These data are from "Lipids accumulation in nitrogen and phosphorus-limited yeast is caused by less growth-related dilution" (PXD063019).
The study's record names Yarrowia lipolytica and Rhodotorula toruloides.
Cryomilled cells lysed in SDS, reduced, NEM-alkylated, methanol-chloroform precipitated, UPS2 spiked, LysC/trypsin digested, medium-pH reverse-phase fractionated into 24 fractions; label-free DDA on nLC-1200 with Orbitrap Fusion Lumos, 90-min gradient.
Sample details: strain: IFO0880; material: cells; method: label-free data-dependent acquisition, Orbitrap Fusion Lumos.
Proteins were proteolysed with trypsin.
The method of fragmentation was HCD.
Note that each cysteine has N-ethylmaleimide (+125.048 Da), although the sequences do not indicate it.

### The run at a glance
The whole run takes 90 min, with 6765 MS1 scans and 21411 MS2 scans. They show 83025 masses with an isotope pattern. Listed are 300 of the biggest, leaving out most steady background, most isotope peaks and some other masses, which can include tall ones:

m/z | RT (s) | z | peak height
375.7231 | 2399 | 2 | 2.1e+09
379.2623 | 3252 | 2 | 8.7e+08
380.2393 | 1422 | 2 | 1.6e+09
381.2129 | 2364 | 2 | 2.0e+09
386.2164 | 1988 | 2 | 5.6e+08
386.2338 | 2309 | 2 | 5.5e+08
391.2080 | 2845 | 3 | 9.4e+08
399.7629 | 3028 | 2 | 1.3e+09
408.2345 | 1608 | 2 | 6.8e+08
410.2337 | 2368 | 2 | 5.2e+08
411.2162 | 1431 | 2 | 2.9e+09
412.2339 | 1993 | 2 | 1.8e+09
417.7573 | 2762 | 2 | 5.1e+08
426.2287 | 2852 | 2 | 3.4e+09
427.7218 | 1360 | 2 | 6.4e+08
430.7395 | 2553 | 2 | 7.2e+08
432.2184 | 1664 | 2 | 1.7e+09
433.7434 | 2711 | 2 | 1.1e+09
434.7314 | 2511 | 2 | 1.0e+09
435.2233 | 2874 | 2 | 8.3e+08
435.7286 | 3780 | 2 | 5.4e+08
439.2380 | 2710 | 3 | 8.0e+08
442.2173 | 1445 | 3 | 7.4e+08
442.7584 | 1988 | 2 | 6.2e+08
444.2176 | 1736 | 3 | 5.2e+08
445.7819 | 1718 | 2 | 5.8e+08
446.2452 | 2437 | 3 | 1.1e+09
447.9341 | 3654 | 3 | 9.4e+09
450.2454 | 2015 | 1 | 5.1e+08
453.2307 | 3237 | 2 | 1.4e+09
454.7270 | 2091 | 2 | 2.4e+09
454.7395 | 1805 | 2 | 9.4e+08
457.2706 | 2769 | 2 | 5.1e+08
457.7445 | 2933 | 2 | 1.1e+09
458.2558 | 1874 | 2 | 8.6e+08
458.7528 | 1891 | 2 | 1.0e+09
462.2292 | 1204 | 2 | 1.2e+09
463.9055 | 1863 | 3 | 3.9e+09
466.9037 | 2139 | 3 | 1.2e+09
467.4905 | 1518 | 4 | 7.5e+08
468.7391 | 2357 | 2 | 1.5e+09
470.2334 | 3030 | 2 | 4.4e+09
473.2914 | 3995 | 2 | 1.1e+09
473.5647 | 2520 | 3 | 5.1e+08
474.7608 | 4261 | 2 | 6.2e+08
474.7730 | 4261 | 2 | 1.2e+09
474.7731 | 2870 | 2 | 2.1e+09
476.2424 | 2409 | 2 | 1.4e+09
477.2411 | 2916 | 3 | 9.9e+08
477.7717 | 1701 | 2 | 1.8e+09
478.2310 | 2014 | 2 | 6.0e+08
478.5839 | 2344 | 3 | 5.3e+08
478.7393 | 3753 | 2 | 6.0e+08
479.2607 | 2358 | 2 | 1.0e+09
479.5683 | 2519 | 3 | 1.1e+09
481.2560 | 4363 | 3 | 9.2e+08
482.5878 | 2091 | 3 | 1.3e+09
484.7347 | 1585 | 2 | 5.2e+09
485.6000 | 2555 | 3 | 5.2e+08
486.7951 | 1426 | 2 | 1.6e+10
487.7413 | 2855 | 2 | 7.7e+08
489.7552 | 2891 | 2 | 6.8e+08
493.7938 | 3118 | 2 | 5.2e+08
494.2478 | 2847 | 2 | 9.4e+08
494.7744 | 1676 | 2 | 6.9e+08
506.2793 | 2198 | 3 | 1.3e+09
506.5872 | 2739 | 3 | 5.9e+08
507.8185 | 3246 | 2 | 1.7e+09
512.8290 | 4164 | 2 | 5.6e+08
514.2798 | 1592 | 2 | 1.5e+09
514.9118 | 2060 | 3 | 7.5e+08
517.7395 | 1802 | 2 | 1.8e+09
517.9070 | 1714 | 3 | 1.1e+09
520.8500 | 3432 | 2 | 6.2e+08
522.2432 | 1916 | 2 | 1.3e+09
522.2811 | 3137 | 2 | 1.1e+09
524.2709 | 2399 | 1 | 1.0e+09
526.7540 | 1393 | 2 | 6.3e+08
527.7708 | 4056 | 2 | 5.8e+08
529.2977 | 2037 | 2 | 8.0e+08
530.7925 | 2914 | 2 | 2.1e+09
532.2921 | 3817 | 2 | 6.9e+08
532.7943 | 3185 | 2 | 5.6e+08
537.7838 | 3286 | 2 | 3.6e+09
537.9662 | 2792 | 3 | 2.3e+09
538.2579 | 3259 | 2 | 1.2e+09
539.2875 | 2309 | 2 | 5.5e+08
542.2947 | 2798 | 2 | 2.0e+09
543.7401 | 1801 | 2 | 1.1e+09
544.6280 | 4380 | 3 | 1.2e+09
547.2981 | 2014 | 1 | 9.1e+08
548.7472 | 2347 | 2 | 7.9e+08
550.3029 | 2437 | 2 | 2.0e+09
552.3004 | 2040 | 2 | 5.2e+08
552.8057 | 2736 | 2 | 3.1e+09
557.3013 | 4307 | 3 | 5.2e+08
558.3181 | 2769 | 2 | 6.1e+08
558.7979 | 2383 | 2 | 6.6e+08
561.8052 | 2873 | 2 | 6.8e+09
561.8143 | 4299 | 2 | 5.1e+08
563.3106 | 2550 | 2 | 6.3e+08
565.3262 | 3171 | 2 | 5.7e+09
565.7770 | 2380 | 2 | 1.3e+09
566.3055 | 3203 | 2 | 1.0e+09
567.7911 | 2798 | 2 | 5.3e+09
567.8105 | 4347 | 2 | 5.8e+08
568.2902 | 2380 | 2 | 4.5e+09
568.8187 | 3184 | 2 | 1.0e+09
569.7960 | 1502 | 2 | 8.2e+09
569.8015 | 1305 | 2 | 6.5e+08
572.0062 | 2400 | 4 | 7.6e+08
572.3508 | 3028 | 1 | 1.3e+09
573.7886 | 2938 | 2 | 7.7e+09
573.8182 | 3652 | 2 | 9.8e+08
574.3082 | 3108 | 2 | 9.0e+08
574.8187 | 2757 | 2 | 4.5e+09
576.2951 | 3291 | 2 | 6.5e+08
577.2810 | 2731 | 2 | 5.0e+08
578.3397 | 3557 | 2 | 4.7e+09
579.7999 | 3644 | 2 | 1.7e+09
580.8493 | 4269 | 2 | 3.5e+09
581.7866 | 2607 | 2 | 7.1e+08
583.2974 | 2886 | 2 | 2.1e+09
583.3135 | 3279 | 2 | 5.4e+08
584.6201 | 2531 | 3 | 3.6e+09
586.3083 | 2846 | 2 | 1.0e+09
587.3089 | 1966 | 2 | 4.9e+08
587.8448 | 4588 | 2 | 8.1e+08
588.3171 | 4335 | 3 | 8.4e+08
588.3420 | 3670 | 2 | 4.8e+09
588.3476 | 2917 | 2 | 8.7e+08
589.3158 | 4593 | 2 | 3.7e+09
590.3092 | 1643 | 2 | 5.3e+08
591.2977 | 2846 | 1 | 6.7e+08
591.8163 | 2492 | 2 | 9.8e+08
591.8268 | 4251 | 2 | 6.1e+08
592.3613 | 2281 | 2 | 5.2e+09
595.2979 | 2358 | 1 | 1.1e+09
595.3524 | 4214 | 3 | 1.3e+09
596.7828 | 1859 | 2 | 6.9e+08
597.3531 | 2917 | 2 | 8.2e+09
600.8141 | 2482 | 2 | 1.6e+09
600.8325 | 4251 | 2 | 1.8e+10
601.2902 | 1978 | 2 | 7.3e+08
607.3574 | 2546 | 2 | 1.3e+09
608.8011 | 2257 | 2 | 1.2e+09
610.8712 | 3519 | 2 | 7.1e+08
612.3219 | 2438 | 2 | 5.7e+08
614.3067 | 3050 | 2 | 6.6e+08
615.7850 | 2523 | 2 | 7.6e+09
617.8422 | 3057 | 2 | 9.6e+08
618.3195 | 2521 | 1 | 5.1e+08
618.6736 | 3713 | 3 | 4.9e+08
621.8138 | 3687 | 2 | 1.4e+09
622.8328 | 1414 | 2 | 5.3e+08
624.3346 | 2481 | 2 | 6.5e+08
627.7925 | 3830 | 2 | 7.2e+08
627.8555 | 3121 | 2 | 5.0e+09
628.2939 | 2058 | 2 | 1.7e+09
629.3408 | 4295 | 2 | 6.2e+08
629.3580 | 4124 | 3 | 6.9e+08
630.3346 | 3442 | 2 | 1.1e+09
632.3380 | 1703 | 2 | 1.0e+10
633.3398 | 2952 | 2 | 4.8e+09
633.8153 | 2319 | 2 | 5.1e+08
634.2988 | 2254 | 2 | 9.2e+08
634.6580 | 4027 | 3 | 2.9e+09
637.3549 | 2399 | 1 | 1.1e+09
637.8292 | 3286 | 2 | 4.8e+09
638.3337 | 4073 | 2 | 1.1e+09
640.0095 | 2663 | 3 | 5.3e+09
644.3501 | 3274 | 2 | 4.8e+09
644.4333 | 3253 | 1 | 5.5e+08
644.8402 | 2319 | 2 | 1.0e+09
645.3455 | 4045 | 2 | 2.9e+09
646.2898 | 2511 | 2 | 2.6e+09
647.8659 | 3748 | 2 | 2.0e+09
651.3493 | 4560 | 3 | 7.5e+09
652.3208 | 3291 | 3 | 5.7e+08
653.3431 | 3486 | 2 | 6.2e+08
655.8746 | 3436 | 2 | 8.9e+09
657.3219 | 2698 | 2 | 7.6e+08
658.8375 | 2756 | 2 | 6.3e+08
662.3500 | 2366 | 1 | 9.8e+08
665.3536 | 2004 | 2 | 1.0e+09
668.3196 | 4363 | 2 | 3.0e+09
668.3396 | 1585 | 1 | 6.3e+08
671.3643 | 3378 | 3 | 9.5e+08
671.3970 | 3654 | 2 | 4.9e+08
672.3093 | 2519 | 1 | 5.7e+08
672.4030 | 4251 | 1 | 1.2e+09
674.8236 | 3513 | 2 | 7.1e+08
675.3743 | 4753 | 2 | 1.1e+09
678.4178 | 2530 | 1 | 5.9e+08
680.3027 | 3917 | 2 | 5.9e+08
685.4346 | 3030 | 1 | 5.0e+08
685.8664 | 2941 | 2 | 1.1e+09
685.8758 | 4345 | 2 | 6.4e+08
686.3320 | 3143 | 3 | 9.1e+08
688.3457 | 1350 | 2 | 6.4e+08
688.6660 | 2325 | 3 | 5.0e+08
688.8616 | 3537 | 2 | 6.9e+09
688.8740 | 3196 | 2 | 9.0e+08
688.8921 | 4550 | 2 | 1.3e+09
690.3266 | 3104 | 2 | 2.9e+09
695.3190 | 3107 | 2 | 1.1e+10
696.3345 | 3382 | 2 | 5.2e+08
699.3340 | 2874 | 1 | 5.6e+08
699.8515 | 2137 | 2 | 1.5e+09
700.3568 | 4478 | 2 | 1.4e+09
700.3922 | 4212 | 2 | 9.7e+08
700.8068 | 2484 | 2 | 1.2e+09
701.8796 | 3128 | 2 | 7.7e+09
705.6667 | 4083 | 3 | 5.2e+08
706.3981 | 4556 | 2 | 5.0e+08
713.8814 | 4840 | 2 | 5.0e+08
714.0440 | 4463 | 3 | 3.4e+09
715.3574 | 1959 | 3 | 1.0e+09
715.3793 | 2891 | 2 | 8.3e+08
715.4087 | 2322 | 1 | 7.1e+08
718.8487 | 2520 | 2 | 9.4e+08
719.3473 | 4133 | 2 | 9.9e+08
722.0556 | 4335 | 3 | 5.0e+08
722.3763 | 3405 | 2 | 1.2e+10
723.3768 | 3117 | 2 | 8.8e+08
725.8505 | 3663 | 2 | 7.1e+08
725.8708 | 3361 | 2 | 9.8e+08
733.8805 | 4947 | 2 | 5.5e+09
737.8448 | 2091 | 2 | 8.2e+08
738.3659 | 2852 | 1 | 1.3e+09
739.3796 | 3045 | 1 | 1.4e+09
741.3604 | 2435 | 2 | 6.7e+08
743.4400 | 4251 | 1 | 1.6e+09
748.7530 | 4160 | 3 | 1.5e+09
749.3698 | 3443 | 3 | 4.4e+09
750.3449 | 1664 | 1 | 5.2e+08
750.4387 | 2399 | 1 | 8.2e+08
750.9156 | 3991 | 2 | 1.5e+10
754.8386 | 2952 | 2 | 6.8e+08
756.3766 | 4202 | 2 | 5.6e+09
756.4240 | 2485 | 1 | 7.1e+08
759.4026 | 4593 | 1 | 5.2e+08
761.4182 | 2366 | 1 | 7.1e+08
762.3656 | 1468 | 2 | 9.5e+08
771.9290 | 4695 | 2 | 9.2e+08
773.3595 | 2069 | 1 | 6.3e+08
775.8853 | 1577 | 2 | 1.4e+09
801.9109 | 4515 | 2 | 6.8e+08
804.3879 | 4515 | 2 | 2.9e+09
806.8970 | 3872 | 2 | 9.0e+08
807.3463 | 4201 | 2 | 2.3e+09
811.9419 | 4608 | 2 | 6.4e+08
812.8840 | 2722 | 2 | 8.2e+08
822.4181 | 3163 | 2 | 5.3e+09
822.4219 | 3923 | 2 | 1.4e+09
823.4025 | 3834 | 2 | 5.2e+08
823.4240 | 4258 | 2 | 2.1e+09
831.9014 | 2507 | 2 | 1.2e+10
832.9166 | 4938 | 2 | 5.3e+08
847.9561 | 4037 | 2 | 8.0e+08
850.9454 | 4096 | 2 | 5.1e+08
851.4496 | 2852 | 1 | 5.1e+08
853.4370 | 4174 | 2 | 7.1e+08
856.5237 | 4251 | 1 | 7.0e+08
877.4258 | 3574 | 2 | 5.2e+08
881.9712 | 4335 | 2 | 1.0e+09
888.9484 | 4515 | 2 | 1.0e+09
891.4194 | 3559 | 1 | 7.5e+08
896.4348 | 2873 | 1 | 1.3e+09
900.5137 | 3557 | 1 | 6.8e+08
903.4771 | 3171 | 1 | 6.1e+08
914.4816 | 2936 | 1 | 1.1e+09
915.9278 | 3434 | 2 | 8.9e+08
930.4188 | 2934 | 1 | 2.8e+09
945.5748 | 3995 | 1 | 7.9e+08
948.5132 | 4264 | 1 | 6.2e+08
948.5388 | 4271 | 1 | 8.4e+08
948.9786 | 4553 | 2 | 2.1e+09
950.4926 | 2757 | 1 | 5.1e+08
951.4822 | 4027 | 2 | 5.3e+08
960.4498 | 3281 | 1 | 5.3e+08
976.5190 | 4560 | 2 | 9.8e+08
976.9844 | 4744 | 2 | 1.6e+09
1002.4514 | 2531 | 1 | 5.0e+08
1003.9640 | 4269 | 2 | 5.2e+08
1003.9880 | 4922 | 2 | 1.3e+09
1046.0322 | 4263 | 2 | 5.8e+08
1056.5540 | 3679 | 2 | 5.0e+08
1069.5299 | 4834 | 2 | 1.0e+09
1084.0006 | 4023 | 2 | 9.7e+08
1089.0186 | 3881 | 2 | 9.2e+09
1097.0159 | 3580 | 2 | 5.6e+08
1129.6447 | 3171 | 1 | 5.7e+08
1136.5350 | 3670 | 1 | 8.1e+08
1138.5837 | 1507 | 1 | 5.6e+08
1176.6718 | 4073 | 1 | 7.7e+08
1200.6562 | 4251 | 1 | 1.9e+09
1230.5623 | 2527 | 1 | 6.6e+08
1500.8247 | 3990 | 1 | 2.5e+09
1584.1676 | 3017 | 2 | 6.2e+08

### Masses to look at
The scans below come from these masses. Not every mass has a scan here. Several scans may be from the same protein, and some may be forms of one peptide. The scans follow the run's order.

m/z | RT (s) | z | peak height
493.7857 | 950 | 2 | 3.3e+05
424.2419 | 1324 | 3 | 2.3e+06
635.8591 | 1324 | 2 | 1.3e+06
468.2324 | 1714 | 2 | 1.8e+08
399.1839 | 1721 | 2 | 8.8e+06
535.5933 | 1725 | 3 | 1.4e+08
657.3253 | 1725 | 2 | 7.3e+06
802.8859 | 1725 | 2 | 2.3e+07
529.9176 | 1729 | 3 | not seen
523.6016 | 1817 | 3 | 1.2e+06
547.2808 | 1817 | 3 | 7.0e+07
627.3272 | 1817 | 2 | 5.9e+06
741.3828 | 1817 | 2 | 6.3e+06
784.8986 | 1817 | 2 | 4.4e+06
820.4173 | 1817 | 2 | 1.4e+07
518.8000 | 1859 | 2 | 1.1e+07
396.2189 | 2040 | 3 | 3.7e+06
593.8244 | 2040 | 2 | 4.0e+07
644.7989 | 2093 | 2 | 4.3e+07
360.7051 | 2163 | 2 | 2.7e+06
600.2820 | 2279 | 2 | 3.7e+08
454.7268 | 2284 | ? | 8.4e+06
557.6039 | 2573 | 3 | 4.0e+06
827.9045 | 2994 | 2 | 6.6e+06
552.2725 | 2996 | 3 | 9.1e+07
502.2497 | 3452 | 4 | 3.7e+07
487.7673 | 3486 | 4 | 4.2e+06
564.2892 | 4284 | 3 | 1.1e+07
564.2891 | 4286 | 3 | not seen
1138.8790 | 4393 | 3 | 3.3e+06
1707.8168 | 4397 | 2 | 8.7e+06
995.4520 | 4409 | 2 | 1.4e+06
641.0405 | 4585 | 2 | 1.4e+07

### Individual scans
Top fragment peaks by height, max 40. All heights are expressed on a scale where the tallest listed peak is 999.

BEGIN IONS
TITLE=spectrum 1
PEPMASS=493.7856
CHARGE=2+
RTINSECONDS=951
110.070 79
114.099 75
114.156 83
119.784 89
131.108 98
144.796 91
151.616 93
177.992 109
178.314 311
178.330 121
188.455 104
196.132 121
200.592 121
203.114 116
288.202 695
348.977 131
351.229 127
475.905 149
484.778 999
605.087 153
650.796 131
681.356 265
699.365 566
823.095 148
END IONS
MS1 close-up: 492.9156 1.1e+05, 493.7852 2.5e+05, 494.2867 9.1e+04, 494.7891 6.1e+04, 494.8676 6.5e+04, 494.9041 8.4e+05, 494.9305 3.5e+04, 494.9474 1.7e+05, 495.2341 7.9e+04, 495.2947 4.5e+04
Explained peaks: none made
Interpretation: no peptide assigned

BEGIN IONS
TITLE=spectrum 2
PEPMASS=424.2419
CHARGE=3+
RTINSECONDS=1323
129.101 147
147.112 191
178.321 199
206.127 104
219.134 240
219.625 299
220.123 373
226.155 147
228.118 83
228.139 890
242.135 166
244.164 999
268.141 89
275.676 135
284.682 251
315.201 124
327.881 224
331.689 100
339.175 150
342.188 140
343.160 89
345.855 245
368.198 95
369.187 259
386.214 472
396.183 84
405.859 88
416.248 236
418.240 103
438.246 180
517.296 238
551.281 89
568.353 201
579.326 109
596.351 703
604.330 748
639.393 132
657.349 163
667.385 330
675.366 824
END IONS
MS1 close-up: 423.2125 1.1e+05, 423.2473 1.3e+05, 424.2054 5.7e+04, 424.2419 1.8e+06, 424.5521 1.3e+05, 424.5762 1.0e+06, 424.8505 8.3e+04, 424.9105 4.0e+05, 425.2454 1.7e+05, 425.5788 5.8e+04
Explained peaks: y1-H2O (129.101); y1 (147.112); y2-H2O (226.155); b4^2 (242.135); y2 (244.164); b2-NH3 (268.141); y3 (315.201); b3-H2O (368.198); b3-NH3 (369.187); b3 (386.214); y4 (416.248); parent-H2O^3 (418.240); y5 (517.296); a5 (568.353); b5-NH3 (579.326); b5 (596.351); y6 (604.330); a6 (639.393); y7-H2O (657.349); b6 (667.385); y7 (675.366)
Interpretation: QRTPLASTTAPK
Estimated confidence: 99%

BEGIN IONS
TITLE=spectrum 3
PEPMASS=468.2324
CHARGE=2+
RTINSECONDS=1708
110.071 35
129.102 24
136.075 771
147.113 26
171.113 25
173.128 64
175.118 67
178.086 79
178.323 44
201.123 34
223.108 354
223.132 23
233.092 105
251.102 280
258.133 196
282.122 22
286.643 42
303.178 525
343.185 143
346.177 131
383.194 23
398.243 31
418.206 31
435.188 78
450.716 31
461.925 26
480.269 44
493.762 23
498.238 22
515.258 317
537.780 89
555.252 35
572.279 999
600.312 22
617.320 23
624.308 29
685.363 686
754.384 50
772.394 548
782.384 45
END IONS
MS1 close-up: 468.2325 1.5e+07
Explained peaks: Y immonium (136.075); int(LG) (171.113); int(SL-CO) (173.128); y1 (175.118); int(SL) (201.123); a2 (223.108); b2-H2O (233.092); b2 (251.102); y4^2 (258.133); y5^2 (286.643); y2 (303.178); y6^2 (343.185); b3-H2O (346.177); int(LGPD) (383.194); y3 (418.206); y4 (515.258); y5-NH3 (555.252); y5 (572.279); y6 (685.363); y7-H2O (754.384); y7 (772.394)
Interpretation: YSLGPDQR
Estimated confidence: 99%

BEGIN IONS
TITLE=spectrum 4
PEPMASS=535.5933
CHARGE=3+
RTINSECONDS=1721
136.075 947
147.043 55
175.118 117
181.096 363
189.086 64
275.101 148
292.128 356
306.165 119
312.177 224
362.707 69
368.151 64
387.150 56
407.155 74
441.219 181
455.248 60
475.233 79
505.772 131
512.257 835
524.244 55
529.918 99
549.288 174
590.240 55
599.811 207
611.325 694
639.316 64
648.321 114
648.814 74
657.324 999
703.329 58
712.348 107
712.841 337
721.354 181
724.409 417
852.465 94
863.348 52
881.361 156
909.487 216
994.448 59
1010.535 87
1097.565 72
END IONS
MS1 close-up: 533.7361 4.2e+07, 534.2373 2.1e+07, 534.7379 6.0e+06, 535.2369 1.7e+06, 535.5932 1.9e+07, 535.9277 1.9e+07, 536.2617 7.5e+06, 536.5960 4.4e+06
Explained peaks: Y immonium (136.075); y1 (175.118); int(TS) (189.086); b2-NH3 (275.101); b2 (292.128); y5^2 (306.165); y2 (312.177); y6^2 (362.707); b3 (407.155); y3 (441.219); y8^2 (455.248); y9^2 (505.772); y4 (512.257); parent-NH3^3 (529.918); y10^2 (549.288); y11^2 (599.811); y5 (611.325); y12-H2O^2 (648.321); y12-NH3^2 (648.814); y12^2 (657.324); y13-H2O^2 (712.348); y13-NH3^2 (712.841); y13^2 (721.354); y6 (724.409); y7 (852.465); b8-H2O (863.348); b8 (881.361); y8 (909.487); b9 (994.448); y9 (1010.535); y10 (1097.565)
Interpretation: YQDTSTGQLVAEHR
Estimated confidence: 99%

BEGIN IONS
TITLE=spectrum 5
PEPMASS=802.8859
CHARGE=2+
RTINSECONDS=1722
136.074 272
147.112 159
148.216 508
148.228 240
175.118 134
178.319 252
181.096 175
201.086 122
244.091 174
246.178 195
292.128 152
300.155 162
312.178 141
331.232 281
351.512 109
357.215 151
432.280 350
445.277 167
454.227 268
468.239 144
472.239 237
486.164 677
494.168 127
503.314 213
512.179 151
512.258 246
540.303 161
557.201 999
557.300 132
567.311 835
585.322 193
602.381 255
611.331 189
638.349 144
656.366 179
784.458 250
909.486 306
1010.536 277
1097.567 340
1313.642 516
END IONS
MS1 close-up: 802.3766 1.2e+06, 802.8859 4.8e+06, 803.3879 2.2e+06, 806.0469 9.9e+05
Same neutral mass as scan 4, at another charge and at about the same time. The peaks in common include scan 4's b2, y1, y2, y4, y5, y8, y9 and y10.
Explained peaks: Y immonium (136.074); y1 (175.118); b2 (292.128); int(VAE) (300.155); y2 (312.178); y4 (512.258); y5 (611.331); y8 (909.486); y9 (1010.536); y10 (1097.567); y12 (1313.642)
Interpretation: YQDTSTGQLVAEHR
Estimated confidence: 99%

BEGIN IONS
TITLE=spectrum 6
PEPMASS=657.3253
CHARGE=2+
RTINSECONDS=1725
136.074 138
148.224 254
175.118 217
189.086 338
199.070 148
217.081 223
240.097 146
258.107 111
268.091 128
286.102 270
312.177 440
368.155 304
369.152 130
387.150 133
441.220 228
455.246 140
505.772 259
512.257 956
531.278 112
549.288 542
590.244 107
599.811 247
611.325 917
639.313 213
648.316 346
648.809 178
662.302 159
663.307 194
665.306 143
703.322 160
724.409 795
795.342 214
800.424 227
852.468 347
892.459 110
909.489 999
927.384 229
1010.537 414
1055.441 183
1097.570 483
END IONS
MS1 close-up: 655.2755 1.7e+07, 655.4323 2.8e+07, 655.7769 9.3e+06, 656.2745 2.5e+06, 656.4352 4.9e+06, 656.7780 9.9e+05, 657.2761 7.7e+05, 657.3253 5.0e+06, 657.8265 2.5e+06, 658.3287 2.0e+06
Compared with scan 5, the neutral mass is about 291.12 Da lighter. The two peak together, so the shorter may have broken off the longer in the ion source. Shared peaks include that scan's y1, y2, y4, y5, y8, y9 and y10.
Explained peaks: y1 (175.118); a2 (189.086); b2-H2O (199.070); b2 (217.081); b3-H2O (286.102); y2 (312.177); b4-H2O (387.150); y3 (441.220); y8^2 (455.246); y9^2 (505.772); y4 (512.257); y10^2 (549.288); b6 (590.244); y11^2 (599.811); y5 (611.325); parent-H2O^2 (648.316); parent-NH3^2 (648.809); b7 (703.322); y6 (724.409); y7 (852.468); y8-NH3 (892.459); y8 (909.489); y9 (1010.537); y10 (1097.570)
Interpretation: DTSTGQLVAEHR
Estimated confidence: 99%

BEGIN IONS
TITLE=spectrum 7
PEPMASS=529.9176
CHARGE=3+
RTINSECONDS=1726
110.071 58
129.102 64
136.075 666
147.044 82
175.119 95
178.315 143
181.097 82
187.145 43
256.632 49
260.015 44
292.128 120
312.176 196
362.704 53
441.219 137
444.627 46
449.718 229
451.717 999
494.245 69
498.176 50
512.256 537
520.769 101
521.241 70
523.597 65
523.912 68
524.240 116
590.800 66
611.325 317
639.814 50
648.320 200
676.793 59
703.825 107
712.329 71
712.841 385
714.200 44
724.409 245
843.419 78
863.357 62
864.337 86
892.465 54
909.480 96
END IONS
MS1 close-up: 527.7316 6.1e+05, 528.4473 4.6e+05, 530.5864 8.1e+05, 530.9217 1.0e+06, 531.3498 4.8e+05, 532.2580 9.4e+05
Relative to scan 5, the neutral mass is about 17.03 Da lighter. The peaks in common include that scan's b2, y1, y2, y4 and y5. Moved by the same mass: that scan's y8 to 892.465.
Explained peaks: H immonium (110.071); Y immonium (136.075); y1 (175.119); y4^2 (256.632); b2 (292.128); y2 (312.176); y6^2 (362.704); y3 (441.219); y4-H2O (494.245); y4 (512.256); parent-H2O^3 (523.912); parent-NH3^3 (524.240); y5 (611.325); y13^2 (712.841); y6 (724.409); b8 (864.337); y8 (892.465)
Interpretation: YQDTSTGQ[-17.0265]LVAEHR
Estimated confidence: 60%

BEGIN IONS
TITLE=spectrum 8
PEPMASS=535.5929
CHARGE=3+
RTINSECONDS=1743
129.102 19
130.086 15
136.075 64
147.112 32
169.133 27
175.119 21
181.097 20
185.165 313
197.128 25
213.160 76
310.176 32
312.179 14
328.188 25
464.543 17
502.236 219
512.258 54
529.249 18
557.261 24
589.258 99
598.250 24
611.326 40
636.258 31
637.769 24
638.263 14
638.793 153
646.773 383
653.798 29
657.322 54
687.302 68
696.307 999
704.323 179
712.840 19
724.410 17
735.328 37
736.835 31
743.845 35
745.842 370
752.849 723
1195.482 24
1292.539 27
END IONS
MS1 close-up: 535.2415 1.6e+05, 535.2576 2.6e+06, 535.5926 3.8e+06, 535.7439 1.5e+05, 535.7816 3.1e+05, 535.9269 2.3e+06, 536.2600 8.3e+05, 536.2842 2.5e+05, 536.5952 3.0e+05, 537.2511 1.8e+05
The same neutral mass as scan 5, in a different charge state and at about the same time. The peaks in common include scan 5's y1, y2, y4 and y5.
Explained peaks: Y immonium (136.075); y1 (175.119); y2 (312.179); y4 (512.258); y5 (611.326); y12^2 (657.322); y13-NH3^2 (712.840); y6 (724.410)
Interpretation: YQDTSTGQLVAEHR
Estimated confidence: 90%

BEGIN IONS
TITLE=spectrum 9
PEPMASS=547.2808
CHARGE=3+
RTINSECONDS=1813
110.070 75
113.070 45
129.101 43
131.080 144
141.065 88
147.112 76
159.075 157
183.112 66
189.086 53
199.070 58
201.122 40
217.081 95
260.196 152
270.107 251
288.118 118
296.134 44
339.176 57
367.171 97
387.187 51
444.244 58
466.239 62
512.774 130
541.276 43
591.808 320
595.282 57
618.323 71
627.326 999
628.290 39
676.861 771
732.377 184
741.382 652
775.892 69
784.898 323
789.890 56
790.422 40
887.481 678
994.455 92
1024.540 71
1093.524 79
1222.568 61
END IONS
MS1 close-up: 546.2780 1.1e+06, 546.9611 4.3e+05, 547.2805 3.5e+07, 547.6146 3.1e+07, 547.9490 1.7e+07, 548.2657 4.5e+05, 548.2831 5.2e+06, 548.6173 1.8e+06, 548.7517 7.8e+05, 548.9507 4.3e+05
Explained peaks: H immonium (110.070); y1-H2O (129.101); a2 (131.080); b2-H2O (141.065); y1 (147.112); b2 (159.075); int(TS) (189.086); int(SE-H2O) (199.070); int(SE) (217.081); y2 (260.196); b3-H2O (270.107); b3 (288.118); int(SAH) (296.134); int(ASAH) (367.171); b4 (387.187); y8^2 (444.244); y9^2 (512.774); parent-H2O^3 (541.276); y11^2 (591.808); y12-H2O^2 (618.323); y12^2 (627.326); int(PTSNVE) (628.290); y13^2 (676.861); y14-H2O^2 (732.377); y14^2 (741.382); y15-H2O^2 (775.892); y15^2 (784.898); y7 (790.422); y8 (887.481); y9 (1024.540)
Interpretation: ASEVASAHPTSNVEIK
Estimated confidence: 99%

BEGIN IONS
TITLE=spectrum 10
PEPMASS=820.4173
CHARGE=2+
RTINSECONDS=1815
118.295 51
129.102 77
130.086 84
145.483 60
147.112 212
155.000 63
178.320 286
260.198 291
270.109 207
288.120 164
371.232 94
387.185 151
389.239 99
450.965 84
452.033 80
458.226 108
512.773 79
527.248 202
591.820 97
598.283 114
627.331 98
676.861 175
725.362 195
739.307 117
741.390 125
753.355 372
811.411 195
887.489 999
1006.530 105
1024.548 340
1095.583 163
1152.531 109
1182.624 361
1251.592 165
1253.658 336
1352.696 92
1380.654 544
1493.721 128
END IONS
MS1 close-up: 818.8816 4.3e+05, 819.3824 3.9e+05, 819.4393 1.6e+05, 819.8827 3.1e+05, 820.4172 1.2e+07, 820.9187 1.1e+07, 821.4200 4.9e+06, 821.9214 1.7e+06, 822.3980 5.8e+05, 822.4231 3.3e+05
The same neutral mass as scan 9, in a different charge state and at about the same time. The peaks in common include scan 9's y2, y8, y9, y9^2, y11^2, y12^2, y13^2 and y14^2.
Explained peaks: y1-H2O (129.102); y1-NH3 (130.086); y1 (147.112); y2 (260.198); b3-H2O (270.109); b3 (288.120); y3-H2O (371.232); b4 (387.185); y3 (389.239); b5 (458.226); y9^2 (512.773); b6-H2O (527.248); y11^2 (591.820); b7-H2O (598.283); y12^2 (627.331); y13^2 (676.861); a8 (725.362); y14^2 (741.390); b8 (753.355); parent-H2O^2 (811.411); y8 (887.489); y9-H2O (1006.530); y9 (1024.548); y10 (1095.583); b12 (1152.531); y11 (1182.624); b13 (1251.592); y12 (1253.658); y13 (1352.696); b14 (1380.654); b15 (1493.721)
Interpretation: ASEVASAHPTSNVEIK
Estimated confidence: 99%

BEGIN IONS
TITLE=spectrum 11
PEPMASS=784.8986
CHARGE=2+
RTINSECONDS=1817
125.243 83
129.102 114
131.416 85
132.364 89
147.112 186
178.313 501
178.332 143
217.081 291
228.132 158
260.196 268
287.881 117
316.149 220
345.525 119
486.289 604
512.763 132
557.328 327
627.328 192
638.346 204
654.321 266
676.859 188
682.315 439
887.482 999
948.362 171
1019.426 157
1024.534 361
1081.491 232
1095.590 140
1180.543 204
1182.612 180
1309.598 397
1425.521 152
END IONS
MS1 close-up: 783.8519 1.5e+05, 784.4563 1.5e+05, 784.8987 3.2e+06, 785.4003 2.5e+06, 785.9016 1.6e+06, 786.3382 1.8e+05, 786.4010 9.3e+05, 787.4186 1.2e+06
Compared with scan 10, this peptide measures about 71.04 Da lighter. The two peak together, so the shorter may have broken off the longer in the ion source. Shared peaks include scan 10's y1, y2, y8, y9, y10, y11, y12^2 and y13^2. Moved by the same mass: that scan's b3 to 217.081 (b2 here), b4 to 316.149 (b3 here), b8 to 682.315 (b7 here), b12 to 1081.491 (b11 here), b13 to 1180.543 (b12 here).
Explained peaks: y1-H2O (129.102); y1 (147.112); b2 (217.081); y2 (260.196); b3 (316.149); y12^2 (627.328); a7 (654.321); y13^2 (676.859); b7 (682.315); y8 (887.482); y9 (1024.534); b11 (1081.491); y10 (1095.590); b12 (1180.543); y11 (1182.612); b13 (1309.598)
Interpretation: SEVASAHPTSNVEIK
Estimated confidence: 99%

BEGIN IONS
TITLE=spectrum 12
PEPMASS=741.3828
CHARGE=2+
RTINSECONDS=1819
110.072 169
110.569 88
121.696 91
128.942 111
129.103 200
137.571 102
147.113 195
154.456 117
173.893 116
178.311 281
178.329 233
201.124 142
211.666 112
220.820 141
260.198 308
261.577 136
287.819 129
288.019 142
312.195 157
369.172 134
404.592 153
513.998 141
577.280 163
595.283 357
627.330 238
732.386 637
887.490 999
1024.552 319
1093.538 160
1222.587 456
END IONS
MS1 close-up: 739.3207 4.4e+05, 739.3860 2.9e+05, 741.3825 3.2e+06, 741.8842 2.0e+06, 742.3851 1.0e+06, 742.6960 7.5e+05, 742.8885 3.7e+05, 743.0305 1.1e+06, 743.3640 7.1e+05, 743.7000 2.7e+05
Compared with scan 11, this peptide measures about 87.03 Da lighter. The two peak together, so the shorter may have broken off the longer in the ion source. The peaks in common include that scan's y1, y2, y8, y9 and y12^2. Shifted by that mass: scan 11's b7 to 595.283 (b6 here), b13 to 1222.587 (b12 here).
Explained peaks: H immonium (110.072); y1-H2O (129.103); y1 (147.113); a2 (201.124); y2 (260.198); b4-H2O (369.172); b6-H2O (577.280); b6 (595.283); y12^2 (627.330); parent-H2O^2 (732.386); y8 (887.490); y9 (1024.552); b11 (1093.538); b12 (1222.587)
Interpretation: EVASAHPTSNVEIK
Estimated confidence: 90%

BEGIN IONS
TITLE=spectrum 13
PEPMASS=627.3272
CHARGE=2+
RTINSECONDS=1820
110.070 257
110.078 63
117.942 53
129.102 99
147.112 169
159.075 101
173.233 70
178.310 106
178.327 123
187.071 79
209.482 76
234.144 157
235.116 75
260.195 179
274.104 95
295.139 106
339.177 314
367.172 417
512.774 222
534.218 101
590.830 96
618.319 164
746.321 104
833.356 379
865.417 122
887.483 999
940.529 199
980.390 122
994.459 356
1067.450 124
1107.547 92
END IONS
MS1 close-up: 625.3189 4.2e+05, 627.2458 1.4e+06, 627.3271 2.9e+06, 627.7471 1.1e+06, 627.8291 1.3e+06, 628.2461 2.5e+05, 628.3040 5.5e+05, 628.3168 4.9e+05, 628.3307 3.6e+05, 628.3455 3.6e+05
Against scan 12, the neutral mass is about 228.11 Da lighter. The two peak together, so the shorter may have broken off the longer in the ion source. Shared peaks include scan 12's y1, y2 and y8. Shifted by that mass: scan 12's b6 to 367.172 (b4 here), b11 to 865.417 (b9 here), b12 to 994.459 (b10 here).
Explained peaks: H immonium (110.070); y1-H2O (129.102); y1 (147.112); b2 (159.075); y2 (260.195); a4 (339.177); b4 (367.172); y9^2 (512.774); parent-H2O^2 (618.319); b9 (865.417); y8 (887.483); b10 (994.459); b11 (1107.547)
Interpretation: ASAHPTSNVEIK
Estimated confidence: 99%

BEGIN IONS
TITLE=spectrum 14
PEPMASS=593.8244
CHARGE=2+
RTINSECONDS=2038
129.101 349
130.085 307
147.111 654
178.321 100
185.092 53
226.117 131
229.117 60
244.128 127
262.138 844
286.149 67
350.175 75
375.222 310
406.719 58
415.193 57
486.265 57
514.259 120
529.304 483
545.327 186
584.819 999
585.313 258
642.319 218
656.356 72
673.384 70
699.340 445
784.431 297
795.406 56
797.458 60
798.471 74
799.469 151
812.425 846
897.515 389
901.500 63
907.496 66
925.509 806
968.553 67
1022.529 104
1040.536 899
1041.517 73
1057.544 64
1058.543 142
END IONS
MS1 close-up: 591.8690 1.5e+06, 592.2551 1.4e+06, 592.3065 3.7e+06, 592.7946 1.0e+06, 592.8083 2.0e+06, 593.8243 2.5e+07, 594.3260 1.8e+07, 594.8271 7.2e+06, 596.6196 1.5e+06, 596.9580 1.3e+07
Explained peaks: y1-H2O (129.101); y1-NH3 (130.085); y1 (147.111); int(EV) (229.117); y2-H2O (244.128); y2 (262.138); b2 (286.149); b6^2 (350.175); y3 (375.222); b7^2 (406.719); b3 (415.193); a4 (486.265); b4 (514.259); y9^2 (529.304); y5 (545.327); parent-H2O^2 (584.819); parent-NH3^2 (585.313); b5 (642.319); y6-NH3 (656.356); y6 (673.384); b6 (699.340); a7 (784.431); b7-NH3 (795.406); b7 (812.425); a8 (897.515); y8 (901.500); b8-H2O (907.496); b8 (925.509); b9-H2O (1022.529); b9 (1040.536)
Interpretation: EREVQGLLDK
Estimated confidence: 99%

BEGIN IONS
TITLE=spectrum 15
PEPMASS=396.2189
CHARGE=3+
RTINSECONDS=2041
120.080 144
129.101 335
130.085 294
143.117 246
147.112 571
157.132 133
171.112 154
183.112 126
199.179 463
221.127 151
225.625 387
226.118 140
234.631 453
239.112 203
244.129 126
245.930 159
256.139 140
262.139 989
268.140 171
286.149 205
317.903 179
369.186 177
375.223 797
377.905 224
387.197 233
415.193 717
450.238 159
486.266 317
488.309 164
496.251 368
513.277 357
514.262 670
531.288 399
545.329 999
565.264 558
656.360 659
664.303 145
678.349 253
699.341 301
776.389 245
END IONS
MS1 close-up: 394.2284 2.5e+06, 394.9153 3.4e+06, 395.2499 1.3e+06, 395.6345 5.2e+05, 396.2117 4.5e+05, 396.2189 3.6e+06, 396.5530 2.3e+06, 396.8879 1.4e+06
The same neutral mass as scan 14, at another charge and at about the same time. Recurring here: scan 14's b2, b3, b4, b6, y1, y2, y3 and y5.
Explained peaks: y1-H2O (129.101); y1-NH3 (130.085); int(GL-CO) (143.117); y1 (147.112); int(GL) (171.112); y2-H2O (244.129); y2 (262.139); b2-H2O (268.140); b2 (286.149); y3 (375.223); a3 (387.197); b3 (415.193); a4 (486.266); y4 (488.309); b4-H2O (496.251); int(REVQ) (513.277); b4 (514.262); y5 (545.329); y6-NH3 (656.360); b6 (699.341)
Interpretation: EREVQGLLDK
Estimated confidence: 99%

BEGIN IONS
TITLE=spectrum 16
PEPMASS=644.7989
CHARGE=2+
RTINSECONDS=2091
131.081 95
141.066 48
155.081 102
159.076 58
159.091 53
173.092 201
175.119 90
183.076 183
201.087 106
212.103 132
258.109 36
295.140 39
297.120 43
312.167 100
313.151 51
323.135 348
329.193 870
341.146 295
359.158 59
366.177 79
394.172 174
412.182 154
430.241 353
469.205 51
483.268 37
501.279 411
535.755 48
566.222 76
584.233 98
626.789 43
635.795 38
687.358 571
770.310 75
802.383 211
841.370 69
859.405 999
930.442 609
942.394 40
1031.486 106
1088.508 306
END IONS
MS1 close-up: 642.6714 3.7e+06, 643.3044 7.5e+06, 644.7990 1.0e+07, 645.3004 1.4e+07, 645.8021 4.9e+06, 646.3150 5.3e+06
Explained peaks: int(GT-CO) (131.081); int(GT-H2O) (141.066); int(PG) (155.081); int(GT) (159.076); W immonium (159.091); a2 (173.092); y1 (175.119); b2-H2O (183.076); b2 (201.087); b3 (258.109); y3-NH3 (312.167); y3 (329.193); b4-H2O (341.146); b4 (359.158); b5-H2O (412.182); y4 (430.241); b6-H2O (469.205); y5-H2O (483.268); y5 (501.279); y11-H2O^2 (535.755); b7-H2O (584.233); parent-H2O^2 (635.795); y6 (687.358); b8-H2O (770.310); y7 (802.383); y8 (859.405); y9 (930.442); b10-H2O (942.394); y10 (1031.486); y11 (1088.508)
Interpretation: EAGTAGDWATPGR
Estimated confidence: 99%

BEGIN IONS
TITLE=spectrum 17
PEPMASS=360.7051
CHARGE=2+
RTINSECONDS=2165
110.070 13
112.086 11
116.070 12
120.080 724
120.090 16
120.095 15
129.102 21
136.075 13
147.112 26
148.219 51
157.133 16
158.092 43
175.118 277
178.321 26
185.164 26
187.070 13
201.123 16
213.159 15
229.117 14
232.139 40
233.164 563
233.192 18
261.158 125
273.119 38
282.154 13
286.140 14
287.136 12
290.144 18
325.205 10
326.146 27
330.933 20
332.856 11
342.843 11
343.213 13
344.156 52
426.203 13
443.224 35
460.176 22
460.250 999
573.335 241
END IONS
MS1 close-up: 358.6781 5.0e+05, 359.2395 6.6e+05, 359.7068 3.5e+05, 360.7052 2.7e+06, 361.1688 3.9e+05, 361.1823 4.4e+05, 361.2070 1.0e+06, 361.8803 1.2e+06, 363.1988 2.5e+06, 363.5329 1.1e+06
Explained peaks: F immonium (120.080); y1-H2O (129.102); y1 (147.112); y2-NH3 (201.123); a2 (233.164); b2 (261.158); y5-NH3 (443.224); y5 (460.250); y6 (573.335)
Interpretation: FLGNAAK
Estimated confidence: 60%

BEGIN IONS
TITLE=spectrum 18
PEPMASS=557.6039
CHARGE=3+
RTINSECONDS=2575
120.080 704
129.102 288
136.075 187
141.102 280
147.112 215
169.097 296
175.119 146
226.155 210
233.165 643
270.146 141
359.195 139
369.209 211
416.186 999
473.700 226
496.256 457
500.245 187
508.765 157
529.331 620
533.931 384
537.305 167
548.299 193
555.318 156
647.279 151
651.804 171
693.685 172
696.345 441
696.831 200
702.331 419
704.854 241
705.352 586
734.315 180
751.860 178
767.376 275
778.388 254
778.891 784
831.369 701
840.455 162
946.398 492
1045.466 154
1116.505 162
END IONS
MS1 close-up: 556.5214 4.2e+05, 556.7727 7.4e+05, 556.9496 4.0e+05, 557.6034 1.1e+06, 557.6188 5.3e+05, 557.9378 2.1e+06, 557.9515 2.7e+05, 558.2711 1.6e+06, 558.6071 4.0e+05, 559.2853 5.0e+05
Explained peaks: a2 (141.102); b2 (169.097); y1 (175.119); int(TSVA) (359.195); b4 (369.209); y7^2 (416.186); y8^2 (473.700); y4 (500.245); y15^3 (533.931); b6-H2O (537.305); b6 (555.318); y5 (647.279); y12^2 (651.804); y13^2 (702.331); y6 (734.315); y14^2 (751.860); y7 (831.369); b9 (840.455); y8 (946.398); y9 (1045.466); y10 (1116.505)
Interpretation: APVTSVAVDPSM[+15.9949]MGHR
Estimated confidence: 90%
Also possible: APVTSVAVDPSMM[+15.9949]GHR (10%)

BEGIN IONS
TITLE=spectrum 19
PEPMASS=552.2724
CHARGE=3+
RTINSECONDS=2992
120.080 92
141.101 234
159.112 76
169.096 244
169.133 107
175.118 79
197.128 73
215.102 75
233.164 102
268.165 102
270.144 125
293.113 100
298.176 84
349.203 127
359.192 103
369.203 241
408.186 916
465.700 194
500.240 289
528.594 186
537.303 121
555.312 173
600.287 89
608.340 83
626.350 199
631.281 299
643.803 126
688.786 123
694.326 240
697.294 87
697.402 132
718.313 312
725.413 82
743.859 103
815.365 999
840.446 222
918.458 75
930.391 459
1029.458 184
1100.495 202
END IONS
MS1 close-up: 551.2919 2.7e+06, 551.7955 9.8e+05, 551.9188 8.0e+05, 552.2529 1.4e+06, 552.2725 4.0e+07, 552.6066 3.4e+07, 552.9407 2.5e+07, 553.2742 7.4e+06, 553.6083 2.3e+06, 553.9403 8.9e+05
Compared with scan 18, the neutral mass is about 15.99 Da lighter. Recurring here: that scan's b2, b6, b9, y1 and y4. Moved by the same mass, divided by the ion's charge: scan 18's y5 to 631.281, y6 to 718.313, y7 to 815.365, y7^2 to 408.186, y8 to 930.391.
Explained peaks: a2 (141.101); b2 (169.096); int(PV-CO) (169.133); y1 (175.118); int(PV) (197.128); int(VD) (215.102); b3 (268.165); int(PVT) (298.176); int(TSVA) (359.192); y3 (369.203); y7^2 (408.186); y8^2 (465.700); y4 (500.240); y15^3 (528.594); b6-H2O (537.303); b6 (555.312); y11^2 (600.287); b7-H2O (608.340); b7 (626.350); y5 (631.281); y12^2 (643.803); y13^2 (694.326); y6 (718.313); b8 (725.413); y14^2 (743.859); y7 (815.365); b9 (840.446); y8 (930.391); y9 (1029.458); y10 (1100.495)
Interpretation: APVTSVAVDPSMMGHR
Estimated confidence: 98%

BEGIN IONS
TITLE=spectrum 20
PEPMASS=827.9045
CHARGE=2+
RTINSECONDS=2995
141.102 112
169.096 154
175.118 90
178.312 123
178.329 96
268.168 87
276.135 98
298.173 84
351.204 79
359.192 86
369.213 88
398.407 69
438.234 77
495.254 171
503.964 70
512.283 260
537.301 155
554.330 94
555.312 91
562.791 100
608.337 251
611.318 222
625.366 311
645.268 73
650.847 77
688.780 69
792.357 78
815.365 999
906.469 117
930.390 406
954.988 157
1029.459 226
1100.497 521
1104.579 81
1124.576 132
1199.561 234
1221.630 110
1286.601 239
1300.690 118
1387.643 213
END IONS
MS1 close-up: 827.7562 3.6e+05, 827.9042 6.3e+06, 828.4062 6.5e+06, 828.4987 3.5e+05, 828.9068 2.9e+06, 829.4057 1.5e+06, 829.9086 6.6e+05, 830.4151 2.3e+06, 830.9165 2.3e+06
The same neutral mass as scan 19, in a different charge state and at about the same time. Recurring here: scan 19's b2, b3, b6, y1, y7, y8, y9 and y10.
Explained peaks: a2 (141.102); b2 (169.096); y1 (175.118); b3 (268.168); int(PVT) (298.173); b4-H2O (351.204); int(TSVA) (359.192); b4 (369.213); b5-H2O (438.234); b6-H2O (537.301); b6 (555.312); b7-H2O (608.337); y7 (815.365); y8 (930.390); y9 (1029.459); y10 (1100.497); y11 (1199.561); b13 (1286.601); y13 (1387.643)
Interpretation: APVTSVAVDPSMMGHR
Estimated confidence: 99%

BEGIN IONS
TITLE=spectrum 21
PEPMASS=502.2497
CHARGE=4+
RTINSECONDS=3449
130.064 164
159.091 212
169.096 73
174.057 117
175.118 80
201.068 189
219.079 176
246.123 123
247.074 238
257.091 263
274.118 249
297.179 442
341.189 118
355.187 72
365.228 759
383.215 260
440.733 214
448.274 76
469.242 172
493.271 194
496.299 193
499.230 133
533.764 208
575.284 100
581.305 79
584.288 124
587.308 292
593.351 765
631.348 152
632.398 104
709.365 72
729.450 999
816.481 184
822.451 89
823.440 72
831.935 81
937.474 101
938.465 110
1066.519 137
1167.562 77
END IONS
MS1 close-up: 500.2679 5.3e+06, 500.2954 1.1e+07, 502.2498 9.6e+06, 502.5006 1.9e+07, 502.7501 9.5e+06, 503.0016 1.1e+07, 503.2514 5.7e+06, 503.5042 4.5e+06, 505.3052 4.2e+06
Explained peaks: y1 (175.118); a2 (219.079); b2 (247.074); y5^2 (297.179); y3 (383.215); y15^4 (440.733); y4 (496.299); int(PTYH) (499.230); y15^3 (587.308); y5 (593.351); y11^2 (631.348); int(PTYHPL) (709.365); y7 (823.440); y14^2 (831.935); y8 (938.465)
Interpretation: MDPTYHPLIDETPLAHR
Estimated confidence: 99%

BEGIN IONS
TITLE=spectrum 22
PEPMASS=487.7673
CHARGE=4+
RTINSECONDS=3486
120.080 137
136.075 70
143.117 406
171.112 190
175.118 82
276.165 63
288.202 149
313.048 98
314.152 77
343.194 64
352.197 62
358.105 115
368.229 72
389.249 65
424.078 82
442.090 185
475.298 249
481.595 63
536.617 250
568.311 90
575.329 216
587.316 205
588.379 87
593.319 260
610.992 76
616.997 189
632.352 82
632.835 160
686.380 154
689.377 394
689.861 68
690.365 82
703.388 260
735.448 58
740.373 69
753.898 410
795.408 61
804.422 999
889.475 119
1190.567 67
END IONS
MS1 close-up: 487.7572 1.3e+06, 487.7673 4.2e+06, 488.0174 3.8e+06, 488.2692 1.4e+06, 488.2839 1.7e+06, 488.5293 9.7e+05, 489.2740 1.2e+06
Explained peaks: F immonium (120.080); a2 (143.117); b2 (171.112); int(AGLT) (343.194); y6^2 (368.229); y4 (475.298); y13^3 (536.617); y9^2 (568.311); y5 (588.379); y15^3 (593.319); y16^3 (616.997); y10^2 (632.835); y11^2 (689.377); y6 (735.448); y12^2 (753.898); y13^2 (804.422); y15^2 (889.475)
Interpretation: VAGLTELEREDFIATRK
Estimated confidence: 99%

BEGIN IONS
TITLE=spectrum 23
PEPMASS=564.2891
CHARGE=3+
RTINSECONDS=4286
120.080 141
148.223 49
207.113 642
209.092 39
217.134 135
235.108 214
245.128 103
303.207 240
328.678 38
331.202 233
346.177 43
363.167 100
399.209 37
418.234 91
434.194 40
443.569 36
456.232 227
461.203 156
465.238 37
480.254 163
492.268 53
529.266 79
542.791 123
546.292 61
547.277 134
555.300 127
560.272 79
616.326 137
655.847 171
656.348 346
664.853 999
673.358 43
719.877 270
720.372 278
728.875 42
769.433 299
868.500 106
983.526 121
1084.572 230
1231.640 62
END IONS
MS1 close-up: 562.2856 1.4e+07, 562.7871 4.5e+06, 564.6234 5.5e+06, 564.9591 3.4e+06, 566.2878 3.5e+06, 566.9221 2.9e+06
Explained peaks: F immonium (120.080); a2 (207.113); int(PF-CO) (217.134); b2 (235.108); int(PF) (245.128); y6^2 (328.678); int(PFT) (346.177); b3 (363.167); y3 (399.209); y12^3 (443.569); y4 (456.232); int(PFTD) (461.203); y9^2 (492.268); y10^2 (542.791); y5 (555.300); int(PFTDV) (560.272); y11^2 (616.326); y12-H2O^2 (655.847); y6 (656.348); y12^2 (664.853); int(PFTDVL) (673.358); y13-H2O^2 (719.877); y13-NH3^2 (720.372); y13^2 (728.875); y7 (769.433); y8 (868.500); y9 (983.526); y10 (1084.572); y11 (1231.640)
Interpretation: SFQPFTDVLTVGHSR
Estimated confidence: 99%

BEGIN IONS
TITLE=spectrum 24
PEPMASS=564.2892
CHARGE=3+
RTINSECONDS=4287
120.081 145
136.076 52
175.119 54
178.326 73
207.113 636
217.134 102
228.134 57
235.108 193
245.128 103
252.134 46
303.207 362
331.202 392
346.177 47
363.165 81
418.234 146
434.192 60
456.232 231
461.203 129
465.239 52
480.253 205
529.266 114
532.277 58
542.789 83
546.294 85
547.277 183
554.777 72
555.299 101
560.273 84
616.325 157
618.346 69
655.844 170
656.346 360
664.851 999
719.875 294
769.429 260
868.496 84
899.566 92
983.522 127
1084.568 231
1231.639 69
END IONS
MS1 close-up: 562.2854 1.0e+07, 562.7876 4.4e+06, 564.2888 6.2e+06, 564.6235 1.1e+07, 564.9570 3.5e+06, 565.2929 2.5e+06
The same precursor as scan 23 and at about the same time. The peaks in common include that scan's y7, y8, y9, y10, y10^2, y11, y11^2 and y12^2.
Explained peaks: F immonium (120.081); y1 (175.119); a2 (207.113); int(PF-CO) (217.134); b2 (235.108); int(PF) (245.128); int(PFT) (346.177); b3 (363.165); y4 (456.232); int(PFTD) (461.203); y10^2 (542.789); y5 (555.299); int(PFTDV) (560.273); y11^2 (616.325); y12-H2O^2 (655.844); y6 (656.346); y12^2 (664.851); y13-H2O^2 (719.875); y7 (769.429); y8 (868.496); y9 (983.522); y10 (1084.568); y11 (1231.639)
Interpretation: SFQPFTDVLTVGHSR
Estimated confidence: 99%

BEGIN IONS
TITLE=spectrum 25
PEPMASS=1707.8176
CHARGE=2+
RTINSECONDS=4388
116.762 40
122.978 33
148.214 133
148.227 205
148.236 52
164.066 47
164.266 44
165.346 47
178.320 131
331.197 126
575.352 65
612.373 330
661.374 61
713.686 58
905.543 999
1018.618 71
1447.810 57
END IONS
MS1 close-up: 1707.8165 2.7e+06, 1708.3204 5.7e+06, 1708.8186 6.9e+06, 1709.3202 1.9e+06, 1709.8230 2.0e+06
Explained peaks: y3 (331.197); int(PPVPAL) (575.352); y6 (612.373); y9 (905.543); y10 (1018.618); y15 (1447.810)
Interpretation: QGSSNNLNSEAATDSDASFAPSSSAIPPVPALPSK
Estimated confidence: 60%

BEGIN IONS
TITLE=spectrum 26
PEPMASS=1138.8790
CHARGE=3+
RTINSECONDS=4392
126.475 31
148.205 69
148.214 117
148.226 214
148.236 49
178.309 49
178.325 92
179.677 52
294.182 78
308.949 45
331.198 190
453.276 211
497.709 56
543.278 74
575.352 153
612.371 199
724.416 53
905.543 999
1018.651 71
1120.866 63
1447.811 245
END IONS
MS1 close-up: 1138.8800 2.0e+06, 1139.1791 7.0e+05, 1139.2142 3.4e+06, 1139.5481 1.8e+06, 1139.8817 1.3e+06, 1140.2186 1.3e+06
Explained peaks: int(PPV) (294.182); y3 (331.198); y9^2 (453.276); int(PSSSAI) (543.278); int(PPVPAL) (575.352); y6 (612.371); y15^2 (724.416); y9 (905.543); y15 (1447.811)
Interpretation: QGSSNNLNSEAATDSDASFAPSSSAIPPVPALPSK
Estimated confidence: 60%

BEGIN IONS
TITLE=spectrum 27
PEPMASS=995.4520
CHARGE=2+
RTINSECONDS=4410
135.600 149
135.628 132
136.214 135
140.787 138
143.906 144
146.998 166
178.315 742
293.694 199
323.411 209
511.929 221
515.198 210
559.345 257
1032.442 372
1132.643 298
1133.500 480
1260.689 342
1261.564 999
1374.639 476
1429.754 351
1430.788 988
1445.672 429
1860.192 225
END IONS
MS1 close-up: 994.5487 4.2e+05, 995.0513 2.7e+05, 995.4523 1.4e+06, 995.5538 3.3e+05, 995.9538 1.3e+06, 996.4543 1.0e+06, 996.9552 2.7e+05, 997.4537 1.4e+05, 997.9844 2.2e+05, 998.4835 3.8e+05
Explained peaks: none made
Interpretation: unknown

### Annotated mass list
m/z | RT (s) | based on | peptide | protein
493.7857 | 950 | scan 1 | unknown | -
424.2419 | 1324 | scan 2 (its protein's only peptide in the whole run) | QRTPLASTTAPK | BY PROTMAP: gi|472581160|gb|EMS18909.1| nuclear pore complex protein Nup214 [Rhodosporidium toruloides NP11] gi|647402806|emb|CDR49007.1| RHTO0S22e01134g1_1 [Rhodosporidium toruloides] (A0A0K3CN15) (rests on one peptide)
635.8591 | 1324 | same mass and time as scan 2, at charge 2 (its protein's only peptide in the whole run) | QRTPLASTTAPK | BY PROTMAP: gi|472581160|gb|EMS18909.1| nuclear pore complex protein Nup214 [Rhodosporidium toruloides NP11] gi|647402806|emb|CDR49007.1| RHTO0S22e01134g1_1 [Rhodosporidium toruloides] (A0A0K3CN15) (rests on one peptide)
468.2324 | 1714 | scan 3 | YSLGPDQR | Pol II transcription elongation factor (A0A0K3C9I1)
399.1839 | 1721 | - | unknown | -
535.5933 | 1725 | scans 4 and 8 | YQDTSTGQLVAEHR | U three protein 7 (A0A2S9ZWM8)
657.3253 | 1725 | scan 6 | DTSTGQLVAEHR | U three protein 7 (A0A2S9ZWM8)
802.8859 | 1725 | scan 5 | YQDTSTGQLVAEHR | U three protein 7 (A0A2S9ZWM8)
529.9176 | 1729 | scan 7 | YQDTSTGQ[-17.0265]LVAEHR (uncertain) | U three protein 7 (A0A2S9ZWM8), if the peptide is right
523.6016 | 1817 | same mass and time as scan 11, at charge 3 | SEVASAHPTSNVEIK | BY PROTMAP: gi|472585270|gb|EMS22824.1| pirin [Rhodosporidium toruloides NP11] gi|647399618|emb|CDR44516.1| RHTO0S09e05358g1_1 [Rhodosporidium toruloides] (A0A0K3CM45)
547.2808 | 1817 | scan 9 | ASEVASAHPTSNVEIK | BY PROTMAP: gi|472585270|gb|EMS22824.1| pirin [Rhodosporidium toruloides NP11] gi|647399618|emb|CDR44516.1| RHTO0S09e05358g1_1 [Rhodosporidium toruloides] (A0A0K3CM45)
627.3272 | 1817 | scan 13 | ASAHPTSNVEIK | BY PROTMAP: gi|472585270|gb|EMS22824.1| pirin [Rhodosporidium toruloides NP11] gi|647399618|emb|CDR44516.1| RHTO0S09e05358g1_1 [Rhodosporidium toruloides] (A0A0K3CM45)
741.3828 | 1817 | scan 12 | EVASAHPTSNVEIK | BY PROTMAP: gi|472585270|gb|EMS22824.1| pirin [Rhodosporidium toruloides NP11] gi|647399618|emb|CDR44516.1| RHTO0S09e05358g1_1 [Rhodosporidium toruloides] (A0A0K3CM45)
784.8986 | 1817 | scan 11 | SEVASAHPTSNVEIK | BY PROTMAP: gi|472585270|gb|EMS22824.1| pirin [Rhodosporidium toruloides NP11] gi|647399618|emb|CDR44516.1| RHTO0S09e05358g1_1 [Rhodosporidium toruloides] (A0A0K3CM45)
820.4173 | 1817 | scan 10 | ASEVASAHPTSNVEIK | BY PROTMAP: gi|472585270|gb|EMS22824.1| pirin [Rhodosporidium toruloides NP11] gi|647399618|emb|CDR44516.1| RHTO0S09e05358g1_1 [Rhodosporidium toruloides] (A0A0K3CM45)
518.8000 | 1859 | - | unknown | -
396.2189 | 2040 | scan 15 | EREVQGLLDK | U three protein 7 (A0A2S9ZWM8)
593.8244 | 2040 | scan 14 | EREVQGLLDK | U three protein 7 (A0A2S9ZWM8)
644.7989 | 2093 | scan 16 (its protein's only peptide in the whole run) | EAGTAGDWATPGR | Man1-Src1p-C-terminal domain-domain containing protein (A0A0K3CDL7) (rests on one peptide)
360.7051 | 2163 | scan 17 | FLGNAAK (uncertain) | a variant or close relative of Proteophosphoglycan 5 (A0A0K3CDU3), if the peptide is right
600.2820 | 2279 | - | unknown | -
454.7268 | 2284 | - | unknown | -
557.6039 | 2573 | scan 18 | APVTSVAVDPSM[+15.9949]MGHR (site uncertain) | U three protein 7 (A0A2S9ZWM8)
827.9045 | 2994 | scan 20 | APVTSVAVDPSMMGHR | U three protein 7 (A0A2S9ZWM8)
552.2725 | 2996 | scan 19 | APVTSVAVDPSMMGHR | U three protein 7 (A0A2S9ZWM8)
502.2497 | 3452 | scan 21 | MDPTYHPLIDETPLAHR | Proteophosphoglycan 5 (A0A0K3CDU3)
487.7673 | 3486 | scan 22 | VAGLTELEREDFIATRK | Pol II transcription elongation factor (A0A0K3C9I1)
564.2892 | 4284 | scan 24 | SFQPFTDVLTVGHSR | U three protein 7 (A0A2S9ZWM8)
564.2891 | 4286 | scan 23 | SFQPFTDVLTVGHSR | U three protein 7 (A0A2S9ZWM8)
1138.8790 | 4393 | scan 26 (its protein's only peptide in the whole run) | QGSSNNLNSEAATDSDASFAPSSSAIPPVPALPSK (uncertain) | Phosphatidate cytidylyltransferase (A0A0K3CAZ9), if the peptide is right (rests on one peptide)
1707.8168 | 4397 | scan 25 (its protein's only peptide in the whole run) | QGSSNNLNSEAATDSDASFAPSSSAIPPVPALPSK (uncertain) | Phosphatidate cytidylyltransferase (A0A0K3CAZ9), if the peptide is right (rests on one peptide)
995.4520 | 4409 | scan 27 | unknown | -
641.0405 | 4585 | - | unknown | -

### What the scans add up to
- Scans 3 and 22: 2 peptides of Pol II transcription elongation factor (FGENESH: predicted gene_2.220, A0A0K3C9I1). These scans cover residues 124-140 and 309-316 of its 587 residues.
- Scans 4, 5, 6, 8, 14, 15, 18, 19, 20, 23 and 24: 5 peptides of U three protein 7 (AAT19DRAFT_11365, A0A2S9ZWM8). These scans cover residues 248-261, 307-322, 405-419 and 450-459 of its 616 residues. Scan 7 may belong here too.
- Scans 9, 10, 11, 12 and 13: 4 peptides of BY PROTMAP: gi|472585270|gb|EMS22824.1| pirin [Rhodosporidium toruloides NP11] gi|647399618|emb|CDR44516.1| RHTO0S09e05358g1_1 [Rhodosporidium toruloides] (FGENESH: predicted gene_11.124, A0A0K3CM45). These scans cover residues 141-156 of its 311 residues.